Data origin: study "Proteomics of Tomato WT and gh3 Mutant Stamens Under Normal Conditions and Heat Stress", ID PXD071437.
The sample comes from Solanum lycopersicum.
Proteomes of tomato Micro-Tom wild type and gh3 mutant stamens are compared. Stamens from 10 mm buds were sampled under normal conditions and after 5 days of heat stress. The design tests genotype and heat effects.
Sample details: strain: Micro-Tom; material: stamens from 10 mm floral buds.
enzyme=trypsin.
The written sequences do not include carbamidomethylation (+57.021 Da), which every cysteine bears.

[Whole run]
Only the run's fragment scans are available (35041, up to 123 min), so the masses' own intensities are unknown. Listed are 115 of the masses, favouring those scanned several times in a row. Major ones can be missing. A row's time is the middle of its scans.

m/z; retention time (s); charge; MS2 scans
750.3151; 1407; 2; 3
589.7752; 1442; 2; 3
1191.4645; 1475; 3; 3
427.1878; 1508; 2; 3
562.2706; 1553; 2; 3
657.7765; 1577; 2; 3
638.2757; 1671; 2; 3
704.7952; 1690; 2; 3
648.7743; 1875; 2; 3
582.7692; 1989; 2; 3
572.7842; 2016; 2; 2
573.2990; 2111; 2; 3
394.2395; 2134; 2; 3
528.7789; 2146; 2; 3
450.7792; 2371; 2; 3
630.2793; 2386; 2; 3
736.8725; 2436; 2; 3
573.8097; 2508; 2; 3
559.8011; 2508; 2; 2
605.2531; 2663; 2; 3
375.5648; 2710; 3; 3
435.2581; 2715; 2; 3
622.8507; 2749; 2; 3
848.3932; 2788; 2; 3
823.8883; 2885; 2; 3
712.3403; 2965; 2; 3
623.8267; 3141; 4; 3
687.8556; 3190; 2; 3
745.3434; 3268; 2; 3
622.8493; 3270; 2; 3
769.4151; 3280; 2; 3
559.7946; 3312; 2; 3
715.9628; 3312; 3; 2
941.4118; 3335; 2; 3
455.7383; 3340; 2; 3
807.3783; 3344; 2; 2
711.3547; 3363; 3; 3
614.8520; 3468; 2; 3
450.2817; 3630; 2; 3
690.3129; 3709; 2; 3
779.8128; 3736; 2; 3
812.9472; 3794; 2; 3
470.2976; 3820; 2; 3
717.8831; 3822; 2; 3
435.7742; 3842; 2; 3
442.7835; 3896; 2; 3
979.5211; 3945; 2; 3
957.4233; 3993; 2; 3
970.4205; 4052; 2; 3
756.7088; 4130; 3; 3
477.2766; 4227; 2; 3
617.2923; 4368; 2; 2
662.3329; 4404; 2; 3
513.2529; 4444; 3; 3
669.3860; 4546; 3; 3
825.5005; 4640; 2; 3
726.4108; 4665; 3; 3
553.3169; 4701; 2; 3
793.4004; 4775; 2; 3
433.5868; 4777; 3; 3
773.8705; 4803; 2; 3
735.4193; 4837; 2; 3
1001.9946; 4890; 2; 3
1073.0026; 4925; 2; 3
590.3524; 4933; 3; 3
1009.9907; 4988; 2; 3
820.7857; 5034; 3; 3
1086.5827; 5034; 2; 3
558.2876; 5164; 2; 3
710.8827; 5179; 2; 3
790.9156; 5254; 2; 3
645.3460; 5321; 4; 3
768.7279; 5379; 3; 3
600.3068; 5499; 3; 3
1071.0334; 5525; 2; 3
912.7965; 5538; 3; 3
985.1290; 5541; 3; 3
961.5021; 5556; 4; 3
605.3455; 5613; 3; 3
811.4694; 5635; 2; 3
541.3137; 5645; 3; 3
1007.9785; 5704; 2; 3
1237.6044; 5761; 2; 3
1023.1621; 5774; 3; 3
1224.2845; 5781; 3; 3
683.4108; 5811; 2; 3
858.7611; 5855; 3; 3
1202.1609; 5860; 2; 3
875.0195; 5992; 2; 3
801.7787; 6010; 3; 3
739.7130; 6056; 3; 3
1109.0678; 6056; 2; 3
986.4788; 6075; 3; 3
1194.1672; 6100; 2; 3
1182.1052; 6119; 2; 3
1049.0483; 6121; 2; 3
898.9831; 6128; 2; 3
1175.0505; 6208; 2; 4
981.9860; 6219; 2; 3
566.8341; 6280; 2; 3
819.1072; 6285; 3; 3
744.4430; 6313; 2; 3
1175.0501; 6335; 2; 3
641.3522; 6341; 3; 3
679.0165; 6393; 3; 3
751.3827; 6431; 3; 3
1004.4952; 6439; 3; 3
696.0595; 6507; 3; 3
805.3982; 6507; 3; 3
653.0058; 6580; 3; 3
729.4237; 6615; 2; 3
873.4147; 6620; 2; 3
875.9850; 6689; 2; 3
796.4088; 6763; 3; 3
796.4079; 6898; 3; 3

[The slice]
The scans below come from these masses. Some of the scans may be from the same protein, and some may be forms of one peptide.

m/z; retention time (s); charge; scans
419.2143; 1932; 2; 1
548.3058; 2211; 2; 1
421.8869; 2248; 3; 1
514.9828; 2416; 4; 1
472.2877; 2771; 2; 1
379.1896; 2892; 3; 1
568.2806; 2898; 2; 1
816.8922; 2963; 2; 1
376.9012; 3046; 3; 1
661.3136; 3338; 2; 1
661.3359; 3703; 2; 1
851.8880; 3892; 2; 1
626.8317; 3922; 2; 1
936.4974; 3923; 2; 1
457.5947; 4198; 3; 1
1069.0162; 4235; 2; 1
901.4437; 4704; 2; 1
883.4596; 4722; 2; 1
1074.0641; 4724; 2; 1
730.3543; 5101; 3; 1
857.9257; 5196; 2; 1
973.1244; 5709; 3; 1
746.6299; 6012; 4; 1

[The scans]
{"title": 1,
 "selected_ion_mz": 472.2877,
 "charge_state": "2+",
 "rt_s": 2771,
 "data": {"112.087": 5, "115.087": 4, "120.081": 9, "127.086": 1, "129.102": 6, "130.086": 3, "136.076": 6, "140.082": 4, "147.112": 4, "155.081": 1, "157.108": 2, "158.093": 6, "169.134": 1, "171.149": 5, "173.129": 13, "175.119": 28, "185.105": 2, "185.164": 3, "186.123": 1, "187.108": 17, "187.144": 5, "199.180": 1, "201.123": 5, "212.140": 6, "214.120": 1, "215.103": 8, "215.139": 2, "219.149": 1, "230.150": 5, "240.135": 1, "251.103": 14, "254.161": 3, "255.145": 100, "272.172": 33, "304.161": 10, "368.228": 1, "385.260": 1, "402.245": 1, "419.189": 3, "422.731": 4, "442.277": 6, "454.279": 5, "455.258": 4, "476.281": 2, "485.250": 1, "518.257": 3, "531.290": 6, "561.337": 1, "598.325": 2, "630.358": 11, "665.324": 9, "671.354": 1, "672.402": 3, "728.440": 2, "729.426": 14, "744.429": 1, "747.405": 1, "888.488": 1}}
Annotated peaks:
112.087,immonium R-NH3
157.108,y1-H2O
158.093,y1-NH3
175.119,y1
187.144,a2
215.139,b2
254.161,y2-H2O
255.145,y2-NH3
272.172,y2
368.228,y3-NH3
385.260,y3
672.402,b6
729.426,y6
Possible peptides:
1. TLRSTLPR	probable
Source protein: Uncharacterized protein (A0A3Q7GH29)

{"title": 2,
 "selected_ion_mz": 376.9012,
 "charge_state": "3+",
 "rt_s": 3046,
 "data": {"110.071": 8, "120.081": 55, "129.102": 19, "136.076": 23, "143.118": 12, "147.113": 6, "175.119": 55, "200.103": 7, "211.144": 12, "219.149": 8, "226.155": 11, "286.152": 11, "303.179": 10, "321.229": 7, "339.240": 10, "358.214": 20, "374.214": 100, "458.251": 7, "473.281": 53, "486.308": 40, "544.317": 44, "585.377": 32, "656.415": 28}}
Annotated peaks:
120.081,immonium F
175.119,y1
200.103,AQ internal
211.144,PL internal
226.155,b2
286.152,y2-NH3
303.179,y2
321.229,b3-H2O
339.240,b3
358.214,PLF internal
374.214,y3
473.281,y4
486.308,b4
544.317,y5
585.377,b5
656.415,b6
Possible peptides:
1. KPLFVAVAQR	confident
Source protein: Polyadenylate-binding protein (LOC101264108, A0A494G8K5)

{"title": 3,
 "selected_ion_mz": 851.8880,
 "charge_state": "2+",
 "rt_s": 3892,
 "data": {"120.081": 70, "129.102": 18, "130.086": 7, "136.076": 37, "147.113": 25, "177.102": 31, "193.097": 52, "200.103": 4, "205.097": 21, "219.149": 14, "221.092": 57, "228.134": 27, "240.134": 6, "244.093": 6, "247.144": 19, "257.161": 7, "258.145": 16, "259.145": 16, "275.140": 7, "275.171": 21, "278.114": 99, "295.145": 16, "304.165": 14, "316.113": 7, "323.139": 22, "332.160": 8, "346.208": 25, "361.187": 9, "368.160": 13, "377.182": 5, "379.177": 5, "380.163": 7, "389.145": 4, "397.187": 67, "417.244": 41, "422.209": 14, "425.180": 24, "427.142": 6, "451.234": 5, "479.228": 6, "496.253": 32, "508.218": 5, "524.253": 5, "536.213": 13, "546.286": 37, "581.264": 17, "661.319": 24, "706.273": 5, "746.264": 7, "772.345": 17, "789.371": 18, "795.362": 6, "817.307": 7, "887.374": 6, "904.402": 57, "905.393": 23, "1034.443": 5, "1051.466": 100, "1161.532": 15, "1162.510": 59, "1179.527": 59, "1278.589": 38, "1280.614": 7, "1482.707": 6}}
Annotated peaks:
120.081,immonium F
129.102,y1-H2O
130.086,y1-NH3
136.076,immonium Y
147.113,y1
177.102,GF-CO internal
193.097,a2
200.103,AQ internal
205.097,GF internal
219.149,FV-CO internal
221.092,b2
228.134,VQ internal
244.093,DQ internal
247.144,FV internal
257.161,y2-H2O
258.145,y2-NH3
275.171,y2
278.114,b3
304.165,GFV internal
316.113,DEA internal
346.208,y3
368.160,YGF internal
397.187,a4
417.244,y4
425.180,b4
496.253,a5
524.253,b5
546.286,y5
581.264,y10-H2O++
661.319,y6
772.345,y7-NH3
789.371,y7
887.374,y8-NH3
904.402,y8
1034.443,y9-NH3
1051.466,y9
1161.532,y10-H2O
1162.510,y10-NH3
1179.527,y10
1278.589,y11
1482.707,y13
Possible peptides:
1. GYGFVQFDQDEAAQK	confident
Source protein: Polyadenylate-binding protein (LOC101264108, A0A494G8K5)

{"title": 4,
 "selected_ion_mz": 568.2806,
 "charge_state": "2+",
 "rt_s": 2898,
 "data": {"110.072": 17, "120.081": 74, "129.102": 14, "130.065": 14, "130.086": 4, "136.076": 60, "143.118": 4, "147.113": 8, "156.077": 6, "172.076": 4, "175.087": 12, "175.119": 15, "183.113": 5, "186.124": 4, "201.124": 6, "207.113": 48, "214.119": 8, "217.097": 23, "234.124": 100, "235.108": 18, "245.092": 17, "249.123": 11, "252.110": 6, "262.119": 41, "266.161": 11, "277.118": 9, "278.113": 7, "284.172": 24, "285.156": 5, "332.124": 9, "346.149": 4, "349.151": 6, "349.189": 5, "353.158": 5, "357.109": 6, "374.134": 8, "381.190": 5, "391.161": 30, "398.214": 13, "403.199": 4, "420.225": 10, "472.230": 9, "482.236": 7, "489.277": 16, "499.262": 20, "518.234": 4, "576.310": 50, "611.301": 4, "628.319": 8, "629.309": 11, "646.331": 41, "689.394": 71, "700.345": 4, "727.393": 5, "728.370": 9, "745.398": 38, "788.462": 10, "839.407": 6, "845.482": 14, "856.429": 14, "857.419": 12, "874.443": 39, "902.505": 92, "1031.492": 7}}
Annotated peaks:
110.072,immonium H
120.081,immonium F
129.102,y1-H2O
130.086,y1-NH3
147.113,y1
234.124,a2
245.092,b2-NH3
249.123,FT internal
252.110,NH internal
262.119,b2
266.161,y2-H2O
277.118,FE internal
284.172,y2
353.158,TNH internal
374.134,b3-NH3
381.190,y3-NH3
391.161,b3
398.214,y3
482.236,y4-NH3
499.262,y4
628.319,y5-H2O
629.309,y5-NH3
646.331,y5
727.393,y6-H2O
728.370,y6-NH3
745.398,y6
856.429,y7-H2O
857.419,y7-NH3
874.443,y7
Possible peptides:
1. NFEVFTNHK	confident
Source protein: phosphoenolpyruvate carboxykinase (ATP) (A0A3Q7JCG7)
Probable second peptide in the scan: AYGGVLSGSAVR (2+, m/z 568.81): y1 175.119, b2 235.108, b4 349.151, y5 489.277, y6 576.310, y7 689.394, y8 788.462, y9 845.482, y10 902.505

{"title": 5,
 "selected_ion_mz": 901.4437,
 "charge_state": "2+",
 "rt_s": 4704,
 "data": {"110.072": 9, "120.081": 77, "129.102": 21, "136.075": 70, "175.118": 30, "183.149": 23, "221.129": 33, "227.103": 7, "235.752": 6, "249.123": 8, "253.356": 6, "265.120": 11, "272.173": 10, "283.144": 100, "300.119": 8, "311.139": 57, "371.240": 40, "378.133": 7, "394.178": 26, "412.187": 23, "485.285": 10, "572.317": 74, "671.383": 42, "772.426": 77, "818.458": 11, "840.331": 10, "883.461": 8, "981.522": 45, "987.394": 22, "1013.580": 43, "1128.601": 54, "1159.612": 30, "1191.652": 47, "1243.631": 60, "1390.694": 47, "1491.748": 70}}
Annotated peaks:
120.081,immonium F
136.075,immonium Y
175.118,y1
221.129,TF-CO internal
249.123,TF internal
265.120,YT internal
283.144,a2
311.139,b2
371.240,y3
378.133,FDD internal
394.178,b3-H2O
412.187,b3
485.285,y4
572.317,y5
671.383,y6
772.426,y7
883.461,y8-NH3
1013.580,y9
1128.601,y10
1243.631,y11
1390.694,y12
1491.748,y13
Possible peptides:
1. FYTFDDLQTVSNPVR	confident
Source protein: FAS1 domain-containing protein (LOC101256014, A0A3Q7HCD4)
Probable second peptide in the scan: NDNSHGTNFPDSPEPIYGTQFLPR (3+, m/z 901.75): y2 272.173, y7 818.458, y8 981.522, b9 987.394, y10 1191.652

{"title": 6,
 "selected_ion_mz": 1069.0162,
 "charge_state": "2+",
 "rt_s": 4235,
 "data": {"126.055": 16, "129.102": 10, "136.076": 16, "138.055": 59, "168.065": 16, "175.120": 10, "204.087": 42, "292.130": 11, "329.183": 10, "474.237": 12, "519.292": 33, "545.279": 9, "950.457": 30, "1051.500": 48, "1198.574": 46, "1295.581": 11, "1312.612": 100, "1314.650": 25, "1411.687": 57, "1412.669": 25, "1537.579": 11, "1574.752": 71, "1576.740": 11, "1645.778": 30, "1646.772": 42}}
Annotated peaks:
136.076,immonium Y
175.120,y1
292.130,GYA internal
329.183,b4
474.237,b5-H2O
519.292,y5
545.279,b6-H2O
950.457,y9
1051.500,y10
1198.574,y11
1295.581,y12-NH3
1312.612,y12
1411.687,y13
1574.752,y14
1645.778,y15
1646.772,y15 isotope
Possible peptides:
1. ASLGYAYVNFTSTQDATTAR	confident
Source protein: Polyadenylate-binding protein (LOC101264108, A0A494G8K5)

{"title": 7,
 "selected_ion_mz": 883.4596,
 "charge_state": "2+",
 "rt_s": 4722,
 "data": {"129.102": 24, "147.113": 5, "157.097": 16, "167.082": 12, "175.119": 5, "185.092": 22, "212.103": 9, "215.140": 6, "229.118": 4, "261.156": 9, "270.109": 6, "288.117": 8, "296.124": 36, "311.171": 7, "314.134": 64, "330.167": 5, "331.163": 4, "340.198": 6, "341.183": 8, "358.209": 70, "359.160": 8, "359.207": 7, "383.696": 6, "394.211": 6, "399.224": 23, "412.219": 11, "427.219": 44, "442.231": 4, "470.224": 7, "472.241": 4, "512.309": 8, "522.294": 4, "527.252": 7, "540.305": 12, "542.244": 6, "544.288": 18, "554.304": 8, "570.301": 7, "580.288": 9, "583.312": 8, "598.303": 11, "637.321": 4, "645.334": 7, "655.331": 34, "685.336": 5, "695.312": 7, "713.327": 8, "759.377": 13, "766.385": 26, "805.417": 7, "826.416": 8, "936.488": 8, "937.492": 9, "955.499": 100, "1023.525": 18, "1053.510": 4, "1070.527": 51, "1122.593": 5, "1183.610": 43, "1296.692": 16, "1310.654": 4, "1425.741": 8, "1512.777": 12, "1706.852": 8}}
Annotated peaks:
129.102,a2
147.113,y1
157.097,b2
167.082,PS-H2O internal
185.092,PS internal
212.103,PN internal
229.118,LD internal
261.156,y2
296.124,PSE-H2O internal
311.171,PVN internal
314.134,PSE internal
330.167,SEI internal
340.198,y3-H2O
341.183,b4
358.209,y3
412.219,PVNT internal
427.219,PSEI internal
442.231,a5
470.224,b5
540.305,PSEIL internal
544.288,y4
583.312,b6
598.303,PVNTW internal
645.334,y5
655.331,PSEILD internal
759.377,y6
805.417,y14++
937.492,y8-H2O
955.499,y8
1053.510,y9-NH3
1070.527,y9
1183.610,y10
1296.692,y11
1425.741,y12
1512.777,y13
Possible peptides:
1. GVPSEILDPVNTWPNK	confident
Source protein: phosphoenolpyruvate carboxykinase (ATP) (A0A3Q7JCG7)

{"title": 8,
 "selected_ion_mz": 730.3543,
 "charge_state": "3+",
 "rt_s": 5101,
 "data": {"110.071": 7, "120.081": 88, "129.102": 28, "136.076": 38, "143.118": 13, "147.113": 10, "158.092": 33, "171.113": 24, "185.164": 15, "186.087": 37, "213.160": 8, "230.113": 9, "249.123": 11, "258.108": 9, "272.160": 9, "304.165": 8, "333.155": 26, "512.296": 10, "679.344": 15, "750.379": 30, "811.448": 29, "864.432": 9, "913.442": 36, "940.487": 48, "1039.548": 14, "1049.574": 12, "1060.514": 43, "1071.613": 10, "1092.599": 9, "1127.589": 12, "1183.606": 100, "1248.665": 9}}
Annotated peaks: -
Possible peptides: unknown

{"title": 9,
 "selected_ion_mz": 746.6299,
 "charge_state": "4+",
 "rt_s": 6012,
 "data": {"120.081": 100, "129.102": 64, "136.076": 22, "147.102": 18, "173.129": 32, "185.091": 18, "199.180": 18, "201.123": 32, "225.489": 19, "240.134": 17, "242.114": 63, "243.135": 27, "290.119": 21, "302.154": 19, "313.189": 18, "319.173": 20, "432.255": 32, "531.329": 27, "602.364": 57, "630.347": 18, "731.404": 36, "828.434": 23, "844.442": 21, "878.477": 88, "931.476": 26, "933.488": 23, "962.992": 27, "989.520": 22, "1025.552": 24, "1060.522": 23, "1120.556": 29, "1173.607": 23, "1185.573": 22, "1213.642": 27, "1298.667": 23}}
Annotated peaks:
129.102,y1-H2O
173.129,a2
201.123,b2
240.134,b3-H2O
290.119,TGM internal
302.154,GML internal
844.442,y7
931.476,y8
933.488,y16++
1060.522,y9
1120.556,y19++
1173.607,y10
Possible peptides:
1. VTGMLLEMDQTEVLHLIESPDDLKEK	probable
Source protein: Polyadenylate-binding protein (LOC101264108, A0A494G8K5)

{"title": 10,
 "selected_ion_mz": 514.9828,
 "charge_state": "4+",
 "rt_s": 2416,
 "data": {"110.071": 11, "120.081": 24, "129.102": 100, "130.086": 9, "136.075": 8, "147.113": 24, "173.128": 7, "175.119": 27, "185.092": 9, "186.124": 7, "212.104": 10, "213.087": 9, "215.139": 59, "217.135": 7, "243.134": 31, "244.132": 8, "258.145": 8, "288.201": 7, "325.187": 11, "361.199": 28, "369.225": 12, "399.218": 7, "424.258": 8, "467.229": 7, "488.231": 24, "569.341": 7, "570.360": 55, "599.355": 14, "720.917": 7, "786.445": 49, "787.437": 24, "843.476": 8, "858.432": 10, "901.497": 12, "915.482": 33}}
Annotated peaks: -
Possible peptides: no confident match

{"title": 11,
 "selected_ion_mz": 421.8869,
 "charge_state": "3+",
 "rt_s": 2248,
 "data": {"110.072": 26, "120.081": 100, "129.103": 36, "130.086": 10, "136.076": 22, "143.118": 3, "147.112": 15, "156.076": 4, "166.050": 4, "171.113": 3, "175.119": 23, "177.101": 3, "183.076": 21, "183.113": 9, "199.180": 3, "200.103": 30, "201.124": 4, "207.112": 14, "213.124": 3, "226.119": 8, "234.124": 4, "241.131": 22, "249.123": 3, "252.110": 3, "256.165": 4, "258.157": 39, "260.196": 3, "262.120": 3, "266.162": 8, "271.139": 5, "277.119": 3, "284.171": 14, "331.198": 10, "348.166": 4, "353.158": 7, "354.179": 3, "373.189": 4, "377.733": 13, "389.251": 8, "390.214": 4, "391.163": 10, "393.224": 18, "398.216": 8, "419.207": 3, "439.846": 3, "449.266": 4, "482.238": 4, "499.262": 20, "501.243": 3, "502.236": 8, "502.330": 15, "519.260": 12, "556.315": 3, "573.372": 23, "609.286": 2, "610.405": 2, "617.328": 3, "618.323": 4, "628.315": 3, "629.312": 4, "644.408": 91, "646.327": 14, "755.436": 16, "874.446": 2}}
Relative to scan 4, this peptide measures about 128.09 Da heavier. The peaks in common include scan 4's y1, y2, y3, y4, y5 and y7. Moved by the same mass: that scan's b2 to 390.214 (b3 here), b3 to 519.260 (b4 here).
Annotated peaks:
110.072,immonium H
120.081,immonium F
129.103,y1-H2O
130.086,y1-NH3
147.112,y1
226.119,b2-NH3
241.131,y4-H2O++
266.162,y2-H2O
284.171,y2
353.158,TNH internal
373.189,b3-NH3
390.214,b3
391.163,NFE internal
398.216,y3
482.238,y4-NH3
499.262,y4
501.243,b4-H2O
502.236,b4-NH3
519.260,b4
618.323,b5
628.315,y5-H2O
629.312,y5-NH3
646.327,y5
874.446,y7
Possible peptides:
1. KNFEVFTNHK	confident
Source protein: phosphoenolpyruvate carboxykinase (ATP) (A0A3Q7JCG7)
Probable second peptide in the scan: AQAALLTR (2+, m/z 422.26): y1 175.119, b2 200.103, b3 271.139, y3 389.251, y5 573.372, y6 644.408

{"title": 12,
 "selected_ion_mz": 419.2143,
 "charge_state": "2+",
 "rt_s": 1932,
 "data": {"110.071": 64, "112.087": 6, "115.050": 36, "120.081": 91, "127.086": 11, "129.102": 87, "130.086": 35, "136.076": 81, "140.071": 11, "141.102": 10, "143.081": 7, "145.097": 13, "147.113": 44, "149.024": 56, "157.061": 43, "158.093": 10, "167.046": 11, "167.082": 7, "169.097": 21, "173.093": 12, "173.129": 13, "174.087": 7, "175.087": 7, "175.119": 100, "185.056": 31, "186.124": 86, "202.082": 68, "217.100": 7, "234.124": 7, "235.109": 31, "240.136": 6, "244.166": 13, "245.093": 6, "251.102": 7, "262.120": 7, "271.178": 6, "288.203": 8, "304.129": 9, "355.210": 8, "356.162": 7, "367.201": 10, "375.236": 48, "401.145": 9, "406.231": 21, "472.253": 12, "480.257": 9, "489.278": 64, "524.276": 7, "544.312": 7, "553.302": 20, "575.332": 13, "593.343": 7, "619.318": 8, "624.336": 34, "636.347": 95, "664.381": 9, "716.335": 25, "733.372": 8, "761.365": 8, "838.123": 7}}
Annotated peaks:
112.087,immonium R-NH3
120.081,immonium F
158.093,y1-NH3
174.087,a2
175.119,y1
185.056,b2-NH3
202.082,b2
271.178,y2-NH3
288.203,y2
375.236,y3
472.253,y4-NH3
489.278,y4
619.318,y5-NH3
636.347,y5
Possible peptides:
1. SNFNSIR	confident
Source protein: Ribosome-recycling factor, chloroplastic (LOC101257700, A0A3Q7I3Q3)

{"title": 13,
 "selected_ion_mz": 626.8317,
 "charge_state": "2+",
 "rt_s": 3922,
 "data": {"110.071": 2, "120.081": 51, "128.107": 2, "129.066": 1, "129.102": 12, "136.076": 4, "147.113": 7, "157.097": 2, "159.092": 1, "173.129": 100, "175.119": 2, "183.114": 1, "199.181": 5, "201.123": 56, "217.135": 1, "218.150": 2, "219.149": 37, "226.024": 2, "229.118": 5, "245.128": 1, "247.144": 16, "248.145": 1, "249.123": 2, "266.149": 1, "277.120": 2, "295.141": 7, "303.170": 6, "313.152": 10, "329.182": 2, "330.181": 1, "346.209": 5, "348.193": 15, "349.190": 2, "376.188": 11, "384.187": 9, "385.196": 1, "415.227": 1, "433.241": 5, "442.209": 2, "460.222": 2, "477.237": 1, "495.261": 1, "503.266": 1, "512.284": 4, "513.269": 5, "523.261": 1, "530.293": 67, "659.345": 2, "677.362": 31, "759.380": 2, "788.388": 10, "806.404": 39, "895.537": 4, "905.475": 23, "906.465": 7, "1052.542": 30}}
Annotated peaks:
120.081,immonium F
129.102,y1-H2O
147.113,y1
173.129,a2
183.114,b2-H2O
201.123,b2
217.135,FP-CO internal
218.150,y2
219.149,VF-CO internal
229.118,VE internal
245.128,FP internal
247.144,VF internal
249.123,EF-CO internal
277.120,EF internal
295.141,PSQ-H2O internal
313.152,PSQ internal
329.182,y3-NH3
330.181,b3-H2O
346.209,y3
348.193,b3
376.188,FVE internal
384.187,PSQA internal
415.227,y4-H2O
433.241,y4
460.222,FPSQ internal
512.284,y5-H2O
513.269,y5-NH3
530.293,y5
659.345,y6-H2O
677.362,y6
788.388,y7-H2O
806.404,y7
905.475,y8
1052.542,y9
Possible peptides:
1. TVFVEFPSQAK	confident
Source protein: Uncharacterized protein (A0A3Q7IS18)

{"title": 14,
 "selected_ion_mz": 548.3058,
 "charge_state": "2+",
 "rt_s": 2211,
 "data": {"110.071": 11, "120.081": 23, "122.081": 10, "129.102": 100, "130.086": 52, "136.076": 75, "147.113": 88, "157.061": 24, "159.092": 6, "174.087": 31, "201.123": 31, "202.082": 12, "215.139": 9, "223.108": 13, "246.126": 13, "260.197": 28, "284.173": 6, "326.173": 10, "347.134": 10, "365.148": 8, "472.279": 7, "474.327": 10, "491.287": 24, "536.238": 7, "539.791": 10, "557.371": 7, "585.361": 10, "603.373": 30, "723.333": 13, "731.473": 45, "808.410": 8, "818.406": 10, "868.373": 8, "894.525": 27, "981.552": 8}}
Annotated peaks:
129.102,y1-H2O
130.086,y1-NH3
136.076,immonium Y
147.113,y1
174.087,a2
202.082,b2
215.139,TL internal
260.197,y2
347.134,b3-H2O
365.148,b3
472.279,KETL internal
474.327,y4
491.287,y8++
539.791,precursor-NH3++
585.361,y5-H2O
603.373,y5
723.333,b6
731.473,y6
818.406,b7-H2O
894.525,y7
981.552,y8
Possible peptides:
1. NSYKETLLK	confident
Source protein: phosphoenolpyruvate carboxykinase (ATP) (A0A3Q7JCG7)

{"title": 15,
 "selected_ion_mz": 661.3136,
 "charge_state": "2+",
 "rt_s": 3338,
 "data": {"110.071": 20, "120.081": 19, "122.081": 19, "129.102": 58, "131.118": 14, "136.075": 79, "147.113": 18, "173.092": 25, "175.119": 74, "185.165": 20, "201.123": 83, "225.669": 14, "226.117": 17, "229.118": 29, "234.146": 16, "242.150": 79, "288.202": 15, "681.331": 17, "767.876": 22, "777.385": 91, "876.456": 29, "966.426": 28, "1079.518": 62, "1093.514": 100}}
Annotated peaks:
175.119,y1
201.123,a2
229.118,b2
288.202,y2
777.385,y6
876.456,y7
1093.514,y9
Possible peptides:
1. VEGCVCDLTLR	probable
Source protein: Tropinone reductase homolog (A0A3Q7HYF9)

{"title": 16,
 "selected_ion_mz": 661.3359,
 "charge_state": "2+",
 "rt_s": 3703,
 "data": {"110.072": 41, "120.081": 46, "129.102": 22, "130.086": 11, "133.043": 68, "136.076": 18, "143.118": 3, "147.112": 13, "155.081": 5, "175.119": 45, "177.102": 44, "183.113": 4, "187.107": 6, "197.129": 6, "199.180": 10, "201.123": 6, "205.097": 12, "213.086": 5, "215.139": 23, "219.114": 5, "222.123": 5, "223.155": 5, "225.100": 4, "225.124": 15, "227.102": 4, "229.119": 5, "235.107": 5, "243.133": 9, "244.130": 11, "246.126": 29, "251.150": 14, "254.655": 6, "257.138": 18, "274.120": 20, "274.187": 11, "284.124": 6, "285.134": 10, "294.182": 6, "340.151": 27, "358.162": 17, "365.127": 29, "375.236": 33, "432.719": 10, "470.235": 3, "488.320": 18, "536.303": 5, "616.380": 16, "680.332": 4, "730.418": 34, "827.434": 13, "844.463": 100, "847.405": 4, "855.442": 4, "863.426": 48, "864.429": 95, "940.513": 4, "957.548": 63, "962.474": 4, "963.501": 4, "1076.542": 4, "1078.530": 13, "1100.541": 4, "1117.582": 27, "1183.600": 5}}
Annotated peaks:
120.081,immonium F
133.043,immonium C(cam)
175.119,y1
177.102,a2
183.113,TV-H2O internal
197.129,IT-H2O internal
201.123,TV internal
205.097,b2
215.139,IT internal
246.126,CL-CO internal
274.120,CL internal
274.187,y2
365.127,b3
375.236,y3
470.235,LNNQ internal
488.320,y4
616.380,y5
730.418,y6
827.434,y7-NH3
844.463,y7
940.513,y8-NH3
957.548,y8
1117.582,y9
Possible peptides:
1. GFCLNNQITVR	confident
Source protein: Uncharacterized protein (A0A3Q7IS18)

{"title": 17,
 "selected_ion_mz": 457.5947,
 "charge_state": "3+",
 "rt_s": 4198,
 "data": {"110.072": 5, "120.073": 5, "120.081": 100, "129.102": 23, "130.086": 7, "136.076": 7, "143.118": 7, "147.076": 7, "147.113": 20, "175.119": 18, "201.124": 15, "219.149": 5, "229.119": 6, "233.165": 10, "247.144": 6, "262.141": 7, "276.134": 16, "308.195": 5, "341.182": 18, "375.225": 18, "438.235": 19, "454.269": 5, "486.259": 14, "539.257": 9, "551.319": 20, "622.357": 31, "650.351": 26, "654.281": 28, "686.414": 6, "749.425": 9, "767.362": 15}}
Annotated peaks:
120.081,immonium F
129.102,y1-H2O
130.086,y1-NH3
147.113,y1
201.124,LD-CO internal
219.149,VF-CO internal
229.119,LD internal
247.144,VF internal
262.141,y2
276.134,FQ internal
308.195,PPL internal
341.182,b3
375.225,y3
438.235,b4
486.259,y4-NH3
551.319,b5
622.357,b6
650.351,y5
749.425,y6
Possible peptides:
1. KDPPLAVFQLDK	confident
Source protein: FAS1 domain-containing protein (LOC101256014, A0A3Q7HCD4)

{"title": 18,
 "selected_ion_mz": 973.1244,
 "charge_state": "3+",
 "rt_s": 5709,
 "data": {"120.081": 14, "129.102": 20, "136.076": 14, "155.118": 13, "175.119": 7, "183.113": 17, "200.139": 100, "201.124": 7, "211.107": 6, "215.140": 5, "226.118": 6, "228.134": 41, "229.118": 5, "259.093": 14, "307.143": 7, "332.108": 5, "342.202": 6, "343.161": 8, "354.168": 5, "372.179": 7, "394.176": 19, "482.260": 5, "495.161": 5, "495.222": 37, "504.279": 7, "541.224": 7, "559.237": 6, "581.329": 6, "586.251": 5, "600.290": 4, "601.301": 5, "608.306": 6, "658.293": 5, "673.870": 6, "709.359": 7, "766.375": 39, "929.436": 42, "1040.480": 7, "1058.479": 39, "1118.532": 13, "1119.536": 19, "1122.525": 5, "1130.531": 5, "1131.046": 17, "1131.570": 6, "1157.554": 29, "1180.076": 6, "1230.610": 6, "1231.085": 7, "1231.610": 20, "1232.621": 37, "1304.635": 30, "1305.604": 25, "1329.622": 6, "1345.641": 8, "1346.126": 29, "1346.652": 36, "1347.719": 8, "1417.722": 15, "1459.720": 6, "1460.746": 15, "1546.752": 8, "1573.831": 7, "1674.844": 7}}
Annotated peaks:
120.081,immonium F
129.102,y1-H2O
136.076,immonium Y
183.113,TV-H2O internal
200.139,a2
201.124,TV internal
211.107,b2-NH3
215.140,TI internal
228.134,b2
229.118,LD internal
307.143,y2
332.108,DDT internal
343.161,b3
394.176,y3
495.222,y4
541.224,b5-H2O
559.237,b5
608.306,y5
658.293,b6
709.359,y6
766.375,y7
929.436,y8
1040.480,y9-H2O
1058.479,y9
1130.531,y19++
1157.554,y10
1180.076,y20++
1230.610,y21++
1304.635,y11
1345.641,y23++
1417.722,y12
1546.752,y13
1674.844,y14
Possible peptides:
1. NLDDTVNDENLKELFVEYGTITSCK	probable
Source protein: Polyadenylate-binding protein (LOC101264108, A0A494G8K5)

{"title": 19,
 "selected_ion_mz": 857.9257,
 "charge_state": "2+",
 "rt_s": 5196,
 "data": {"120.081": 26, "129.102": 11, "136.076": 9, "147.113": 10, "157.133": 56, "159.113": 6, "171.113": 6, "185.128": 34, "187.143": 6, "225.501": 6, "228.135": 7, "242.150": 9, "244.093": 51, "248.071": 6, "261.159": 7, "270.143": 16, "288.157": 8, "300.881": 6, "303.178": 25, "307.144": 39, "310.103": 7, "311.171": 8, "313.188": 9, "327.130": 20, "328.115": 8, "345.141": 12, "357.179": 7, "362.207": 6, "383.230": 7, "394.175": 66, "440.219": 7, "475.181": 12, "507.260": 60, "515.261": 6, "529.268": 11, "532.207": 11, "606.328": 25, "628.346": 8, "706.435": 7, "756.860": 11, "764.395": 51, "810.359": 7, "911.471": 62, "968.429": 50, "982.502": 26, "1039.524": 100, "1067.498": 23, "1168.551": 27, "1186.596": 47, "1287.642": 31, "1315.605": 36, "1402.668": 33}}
Annotated peaks:
120.081,immonium F
129.102,y1-H2O
147.113,y1
157.133,a2
185.128,b2
242.150,LQ internal
244.093,QD internal
248.071,SC internal
307.144,y2
313.188,b3
327.130,QDT-H2O internal
345.141,QDT internal
357.179,LQD internal
394.175,y3
507.260,y4
529.268,b5
606.328,y5
756.860,y14-H2O++
764.395,y7
911.471,y8
982.502,y9
1039.524,y10
1186.596,y11
1287.642,y12
1402.668,y13
Possible peptides:
1. ALQDTFGAFGTVLSCK	confident
Source protein: Polyadenylate-binding protein (LOC101264108, A0A494G8K5)

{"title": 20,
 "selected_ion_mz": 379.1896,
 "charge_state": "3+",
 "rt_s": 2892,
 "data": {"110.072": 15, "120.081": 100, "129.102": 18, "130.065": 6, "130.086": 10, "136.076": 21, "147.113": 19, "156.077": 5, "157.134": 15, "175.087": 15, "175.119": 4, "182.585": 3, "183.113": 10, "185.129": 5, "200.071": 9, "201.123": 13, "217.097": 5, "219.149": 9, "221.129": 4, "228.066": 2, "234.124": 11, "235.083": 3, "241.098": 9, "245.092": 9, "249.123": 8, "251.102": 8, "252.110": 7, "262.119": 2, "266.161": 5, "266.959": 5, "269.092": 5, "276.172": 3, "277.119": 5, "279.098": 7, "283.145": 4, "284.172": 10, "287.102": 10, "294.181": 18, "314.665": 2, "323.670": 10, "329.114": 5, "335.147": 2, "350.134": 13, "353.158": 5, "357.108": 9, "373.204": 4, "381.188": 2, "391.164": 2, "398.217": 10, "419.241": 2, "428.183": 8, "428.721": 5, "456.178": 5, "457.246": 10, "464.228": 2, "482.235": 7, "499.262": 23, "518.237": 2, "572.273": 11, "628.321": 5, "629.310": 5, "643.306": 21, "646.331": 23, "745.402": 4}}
The same neutral mass as scan 4, at another charge and at about the same time. Recurring here: scan 4's b2, b3, y1, y2, y3, y4, y5 and y6.
Annotated peaks:
110.072,immonium H
120.081,immonium F
129.102,y1-H2O
130.086,y1-NH3
147.113,y1
221.129,FT-CO internal
234.124,a2
245.092,b2-NH3
249.123,FT internal
252.110,NH internal
262.119,b2
266.161,y2-H2O
277.119,FE internal
284.172,y2
314.665,y5-H2O++
323.670,y5++
335.147,TNH-H2O internal
353.158,TNH internal
373.204,y6++
381.188,y3-NH3
391.164,b3
398.217,y3
428.721,y7-H2O++
482.235,y4-NH3
499.262,y4
628.321,y5-H2O
629.310,y5-NH3
646.331,y5
745.402,y6
Possible peptides:
1. NFEVFTNHK	confident
Source protein: phosphoenolpyruvate carboxykinase (ATP) (A0A3Q7JCG7)

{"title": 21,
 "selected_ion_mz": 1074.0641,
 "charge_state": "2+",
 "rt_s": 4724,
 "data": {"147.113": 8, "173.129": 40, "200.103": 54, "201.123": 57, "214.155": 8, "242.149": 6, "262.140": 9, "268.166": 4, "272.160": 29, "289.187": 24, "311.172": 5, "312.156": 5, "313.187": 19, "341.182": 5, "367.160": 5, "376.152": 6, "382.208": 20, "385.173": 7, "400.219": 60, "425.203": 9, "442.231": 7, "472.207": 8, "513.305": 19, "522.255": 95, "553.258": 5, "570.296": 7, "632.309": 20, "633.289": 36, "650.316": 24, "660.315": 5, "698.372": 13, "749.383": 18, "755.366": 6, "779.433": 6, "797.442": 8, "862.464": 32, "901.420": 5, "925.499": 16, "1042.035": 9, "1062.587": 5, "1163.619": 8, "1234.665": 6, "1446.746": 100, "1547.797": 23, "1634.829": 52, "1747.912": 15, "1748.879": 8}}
Annotated peaks:
147.113,y1
173.129,a2
200.103,AQ internal
201.123,b2
214.155,QI-CO internal
242.149,QI internal
262.140,y2
272.160,b3
313.187,IAQ internal
376.152,PYD internal
382.208,b4-H2O
385.173,TPDA internal
400.219,b4
425.203,y3
472.207,PDATS internal
513.305,b5
522.255,y4
632.309,y5-H2O
633.289,y5-NH3
650.316,y5
749.383,y6
862.464,y7
1062.587,y9
1234.665,y11
1446.746,y13
1547.797,y14
1634.829,y15
1747.912,y16
Possible peptides:
1. SIAQISTPDATSILVQPYDK	confident
Source protein: Ribosome-recycling factor, chloroplastic (LOC101257700, A0A3Q7I3Q3)

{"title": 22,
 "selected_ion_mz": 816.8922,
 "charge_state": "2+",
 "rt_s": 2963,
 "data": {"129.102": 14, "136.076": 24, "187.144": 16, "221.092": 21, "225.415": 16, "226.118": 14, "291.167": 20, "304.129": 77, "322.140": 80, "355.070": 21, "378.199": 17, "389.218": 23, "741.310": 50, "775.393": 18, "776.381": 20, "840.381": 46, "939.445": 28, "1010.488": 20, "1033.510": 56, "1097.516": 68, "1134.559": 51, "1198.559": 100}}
Annotated peaks:
129.102,y1-H2O
136.076,immonium Y
221.092,b2
291.167,y3
304.129,b3-H2O
322.140,b3
378.199,y4
741.310,y7
775.393,b8-H2O
776.381,y8-CH4SO
840.381,y8
939.445,y9
1010.488,y10
1033.510,y11-CH4SO
1097.516,y11
1134.559,y12-CH4SO
1198.559,y12
Possible peptides:
1. YGTITSAVVM(+15.99)TDSSGK	confident
Source protein: Polyadenylate-binding protein (LOC101264108, A0A494G8K5)

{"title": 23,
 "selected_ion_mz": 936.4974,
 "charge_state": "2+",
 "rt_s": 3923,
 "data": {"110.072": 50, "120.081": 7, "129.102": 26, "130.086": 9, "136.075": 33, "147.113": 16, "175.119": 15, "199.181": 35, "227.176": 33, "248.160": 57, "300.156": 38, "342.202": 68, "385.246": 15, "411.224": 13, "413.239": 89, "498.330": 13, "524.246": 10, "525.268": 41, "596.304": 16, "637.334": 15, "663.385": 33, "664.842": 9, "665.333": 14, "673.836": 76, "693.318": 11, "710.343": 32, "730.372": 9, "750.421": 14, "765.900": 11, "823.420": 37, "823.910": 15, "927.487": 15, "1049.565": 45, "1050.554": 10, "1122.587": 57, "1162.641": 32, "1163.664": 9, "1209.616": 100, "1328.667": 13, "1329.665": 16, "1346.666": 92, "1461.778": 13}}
Annotated peaks:
110.072,immonium H
129.102,y1-H2O
130.086,y1-NH3
136.075,immonium Y
147.113,y1
199.181,a2
227.176,b2
248.160,y2
300.156,IDA internal
342.202,b3
385.246,a4
411.224,y3
413.239,b4
525.268,y4
596.304,y5
663.385,b6
664.842,y12-H2O++
665.333,y12-NH3++
673.836,y12++
693.318,y6-NH3
710.343,y6
730.372,y13++
750.421,b7
765.900,y14++
823.420,y7
927.487,precursor-H2O++
1049.565,b10
1122.587,y10
1162.641,b11
1209.616,y11
1328.667,y12-H2O
1329.665,y12-NH3
1346.666,y12
1461.778,b14
Possible peptides:
1. IIDAIHSGELLNANYTK	confident
Source protein: phosphoenolpyruvate carboxykinase (ATP) (A0A3Q7JCG7)

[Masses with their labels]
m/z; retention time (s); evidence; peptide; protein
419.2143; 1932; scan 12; SNFNSIR; Ribosome-recycling factor, chloroplastic (A0A3Q7I3Q3)
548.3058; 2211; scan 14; NSYKETLLK; phosphoenolpyruvate carboxykinase (ATP) (A0A3Q7JCG7)
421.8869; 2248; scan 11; KNFEVFTNHK; phosphoenolpyruvate carboxykinase (ATP) (A0A3Q7JCG7)
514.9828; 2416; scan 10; unknown; -
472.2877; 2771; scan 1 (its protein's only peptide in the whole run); TLRSTLPR; Uncharacterized protein (A0A3Q7GH29) (rests on one peptide)
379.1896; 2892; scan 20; NFEVFTNHK; phosphoenolpyruvate carboxykinase (ATP) (A0A3Q7JCG7)
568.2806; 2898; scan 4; NFEVFTNHK; phosphoenolpyruvate carboxykinase (ATP) (A0A3Q7JCG7)
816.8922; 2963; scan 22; YGTITSAVVM(+15.99)TDSSGK; Polyadenylate-binding protein (A0A494G8K5)
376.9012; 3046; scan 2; KPLFVAVAQR; Polyadenylate-binding protein (A0A494G8K5)
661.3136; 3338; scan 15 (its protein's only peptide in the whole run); VEGCVCDLTLR; Tropinone reductase homolog (A0A3Q7HYF9) (rests on one peptide)
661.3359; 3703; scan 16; GFCLNNQITVR; Uncharacterized protein (A0A3Q7IS18)
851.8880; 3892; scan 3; GYGFVQFDQDEAAQK; Polyadenylate-binding protein (A0A494G8K5)
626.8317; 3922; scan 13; TVFVEFPSQAK; Uncharacterized protein (A0A3Q7IS18)
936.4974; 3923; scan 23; IIDAIHSGELLNANYTK; phosphoenolpyruvate carboxykinase (ATP) (A0A3Q7JCG7)
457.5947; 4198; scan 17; KDPPLAVFQLDK; FAS1 domain-containing protein (A0A3Q7HCD4)
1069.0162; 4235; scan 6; ASLGYAYVNFTSTQDATTAR; Polyadenylate-binding protein (A0A494G8K5)
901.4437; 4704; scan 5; FYTFDDLQTVSNPVR; FAS1 domain-containing protein (A0A3Q7HCD4)
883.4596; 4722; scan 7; GVPSEILDPVNTWPNK; phosphoenolpyruvate carboxykinase (ATP) (A0A3Q7JCG7)
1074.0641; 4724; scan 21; SIAQISTPDATSILVQPYDK; Ribosome-recycling factor, chloroplastic (A0A3Q7I3Q3)
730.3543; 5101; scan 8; unknown; -
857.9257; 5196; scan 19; ALQDTFGAFGTVLSCK; Polyadenylate-binding protein (A0A494G8K5)
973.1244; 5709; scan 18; NLDDTVNDENLKELFVEYGTITSCK; Polyadenylate-binding protein (A0A494G8K5)
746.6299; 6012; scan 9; VTGMLLEMDQTEVLHLIESPDDLKEK; Polyadenylate-binding protein (A0A494G8K5)

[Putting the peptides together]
- Scans 2, 3, 6, 9, 18, 19 and 22: 7 peptides of Polyadenylate-binding protein (LOC101264108, A0A494G8K5). These scans cover residues 87-106, 151-166, 177-191, 249-264, 335-359, 397-406 and 599-624 of its 650 residues.
- Scans 4, 7, 11, 14, 20 and 23: 5 peptides of phosphoenolpyruvate carboxykinase (ATP) (A0A3Q7JCG7). These scans cover residues 560-576, 590-614 and 621-630 of its 648 residues.
- Scans 5 and 17: 2 peptides of FAS1 domain-containing protein (LOC101256014, A0A3Q7HCD4). These scans cover residues 115-129 and 168-179 of its 247 residues.
- Scans 12 and 21: 2 peptides of Ribosome-recycling factor, chloroplastic (LOC101257700, A0A3Q7I3Q3). These scans cover residues 104-110 and 135-154 of its 267 residues.
- Scans 13 and 16: 2 peptides of Uncharacterized protein (A0A3Q7IS18). These scans cover residues 205-215 and 226-236 of its 239 residues.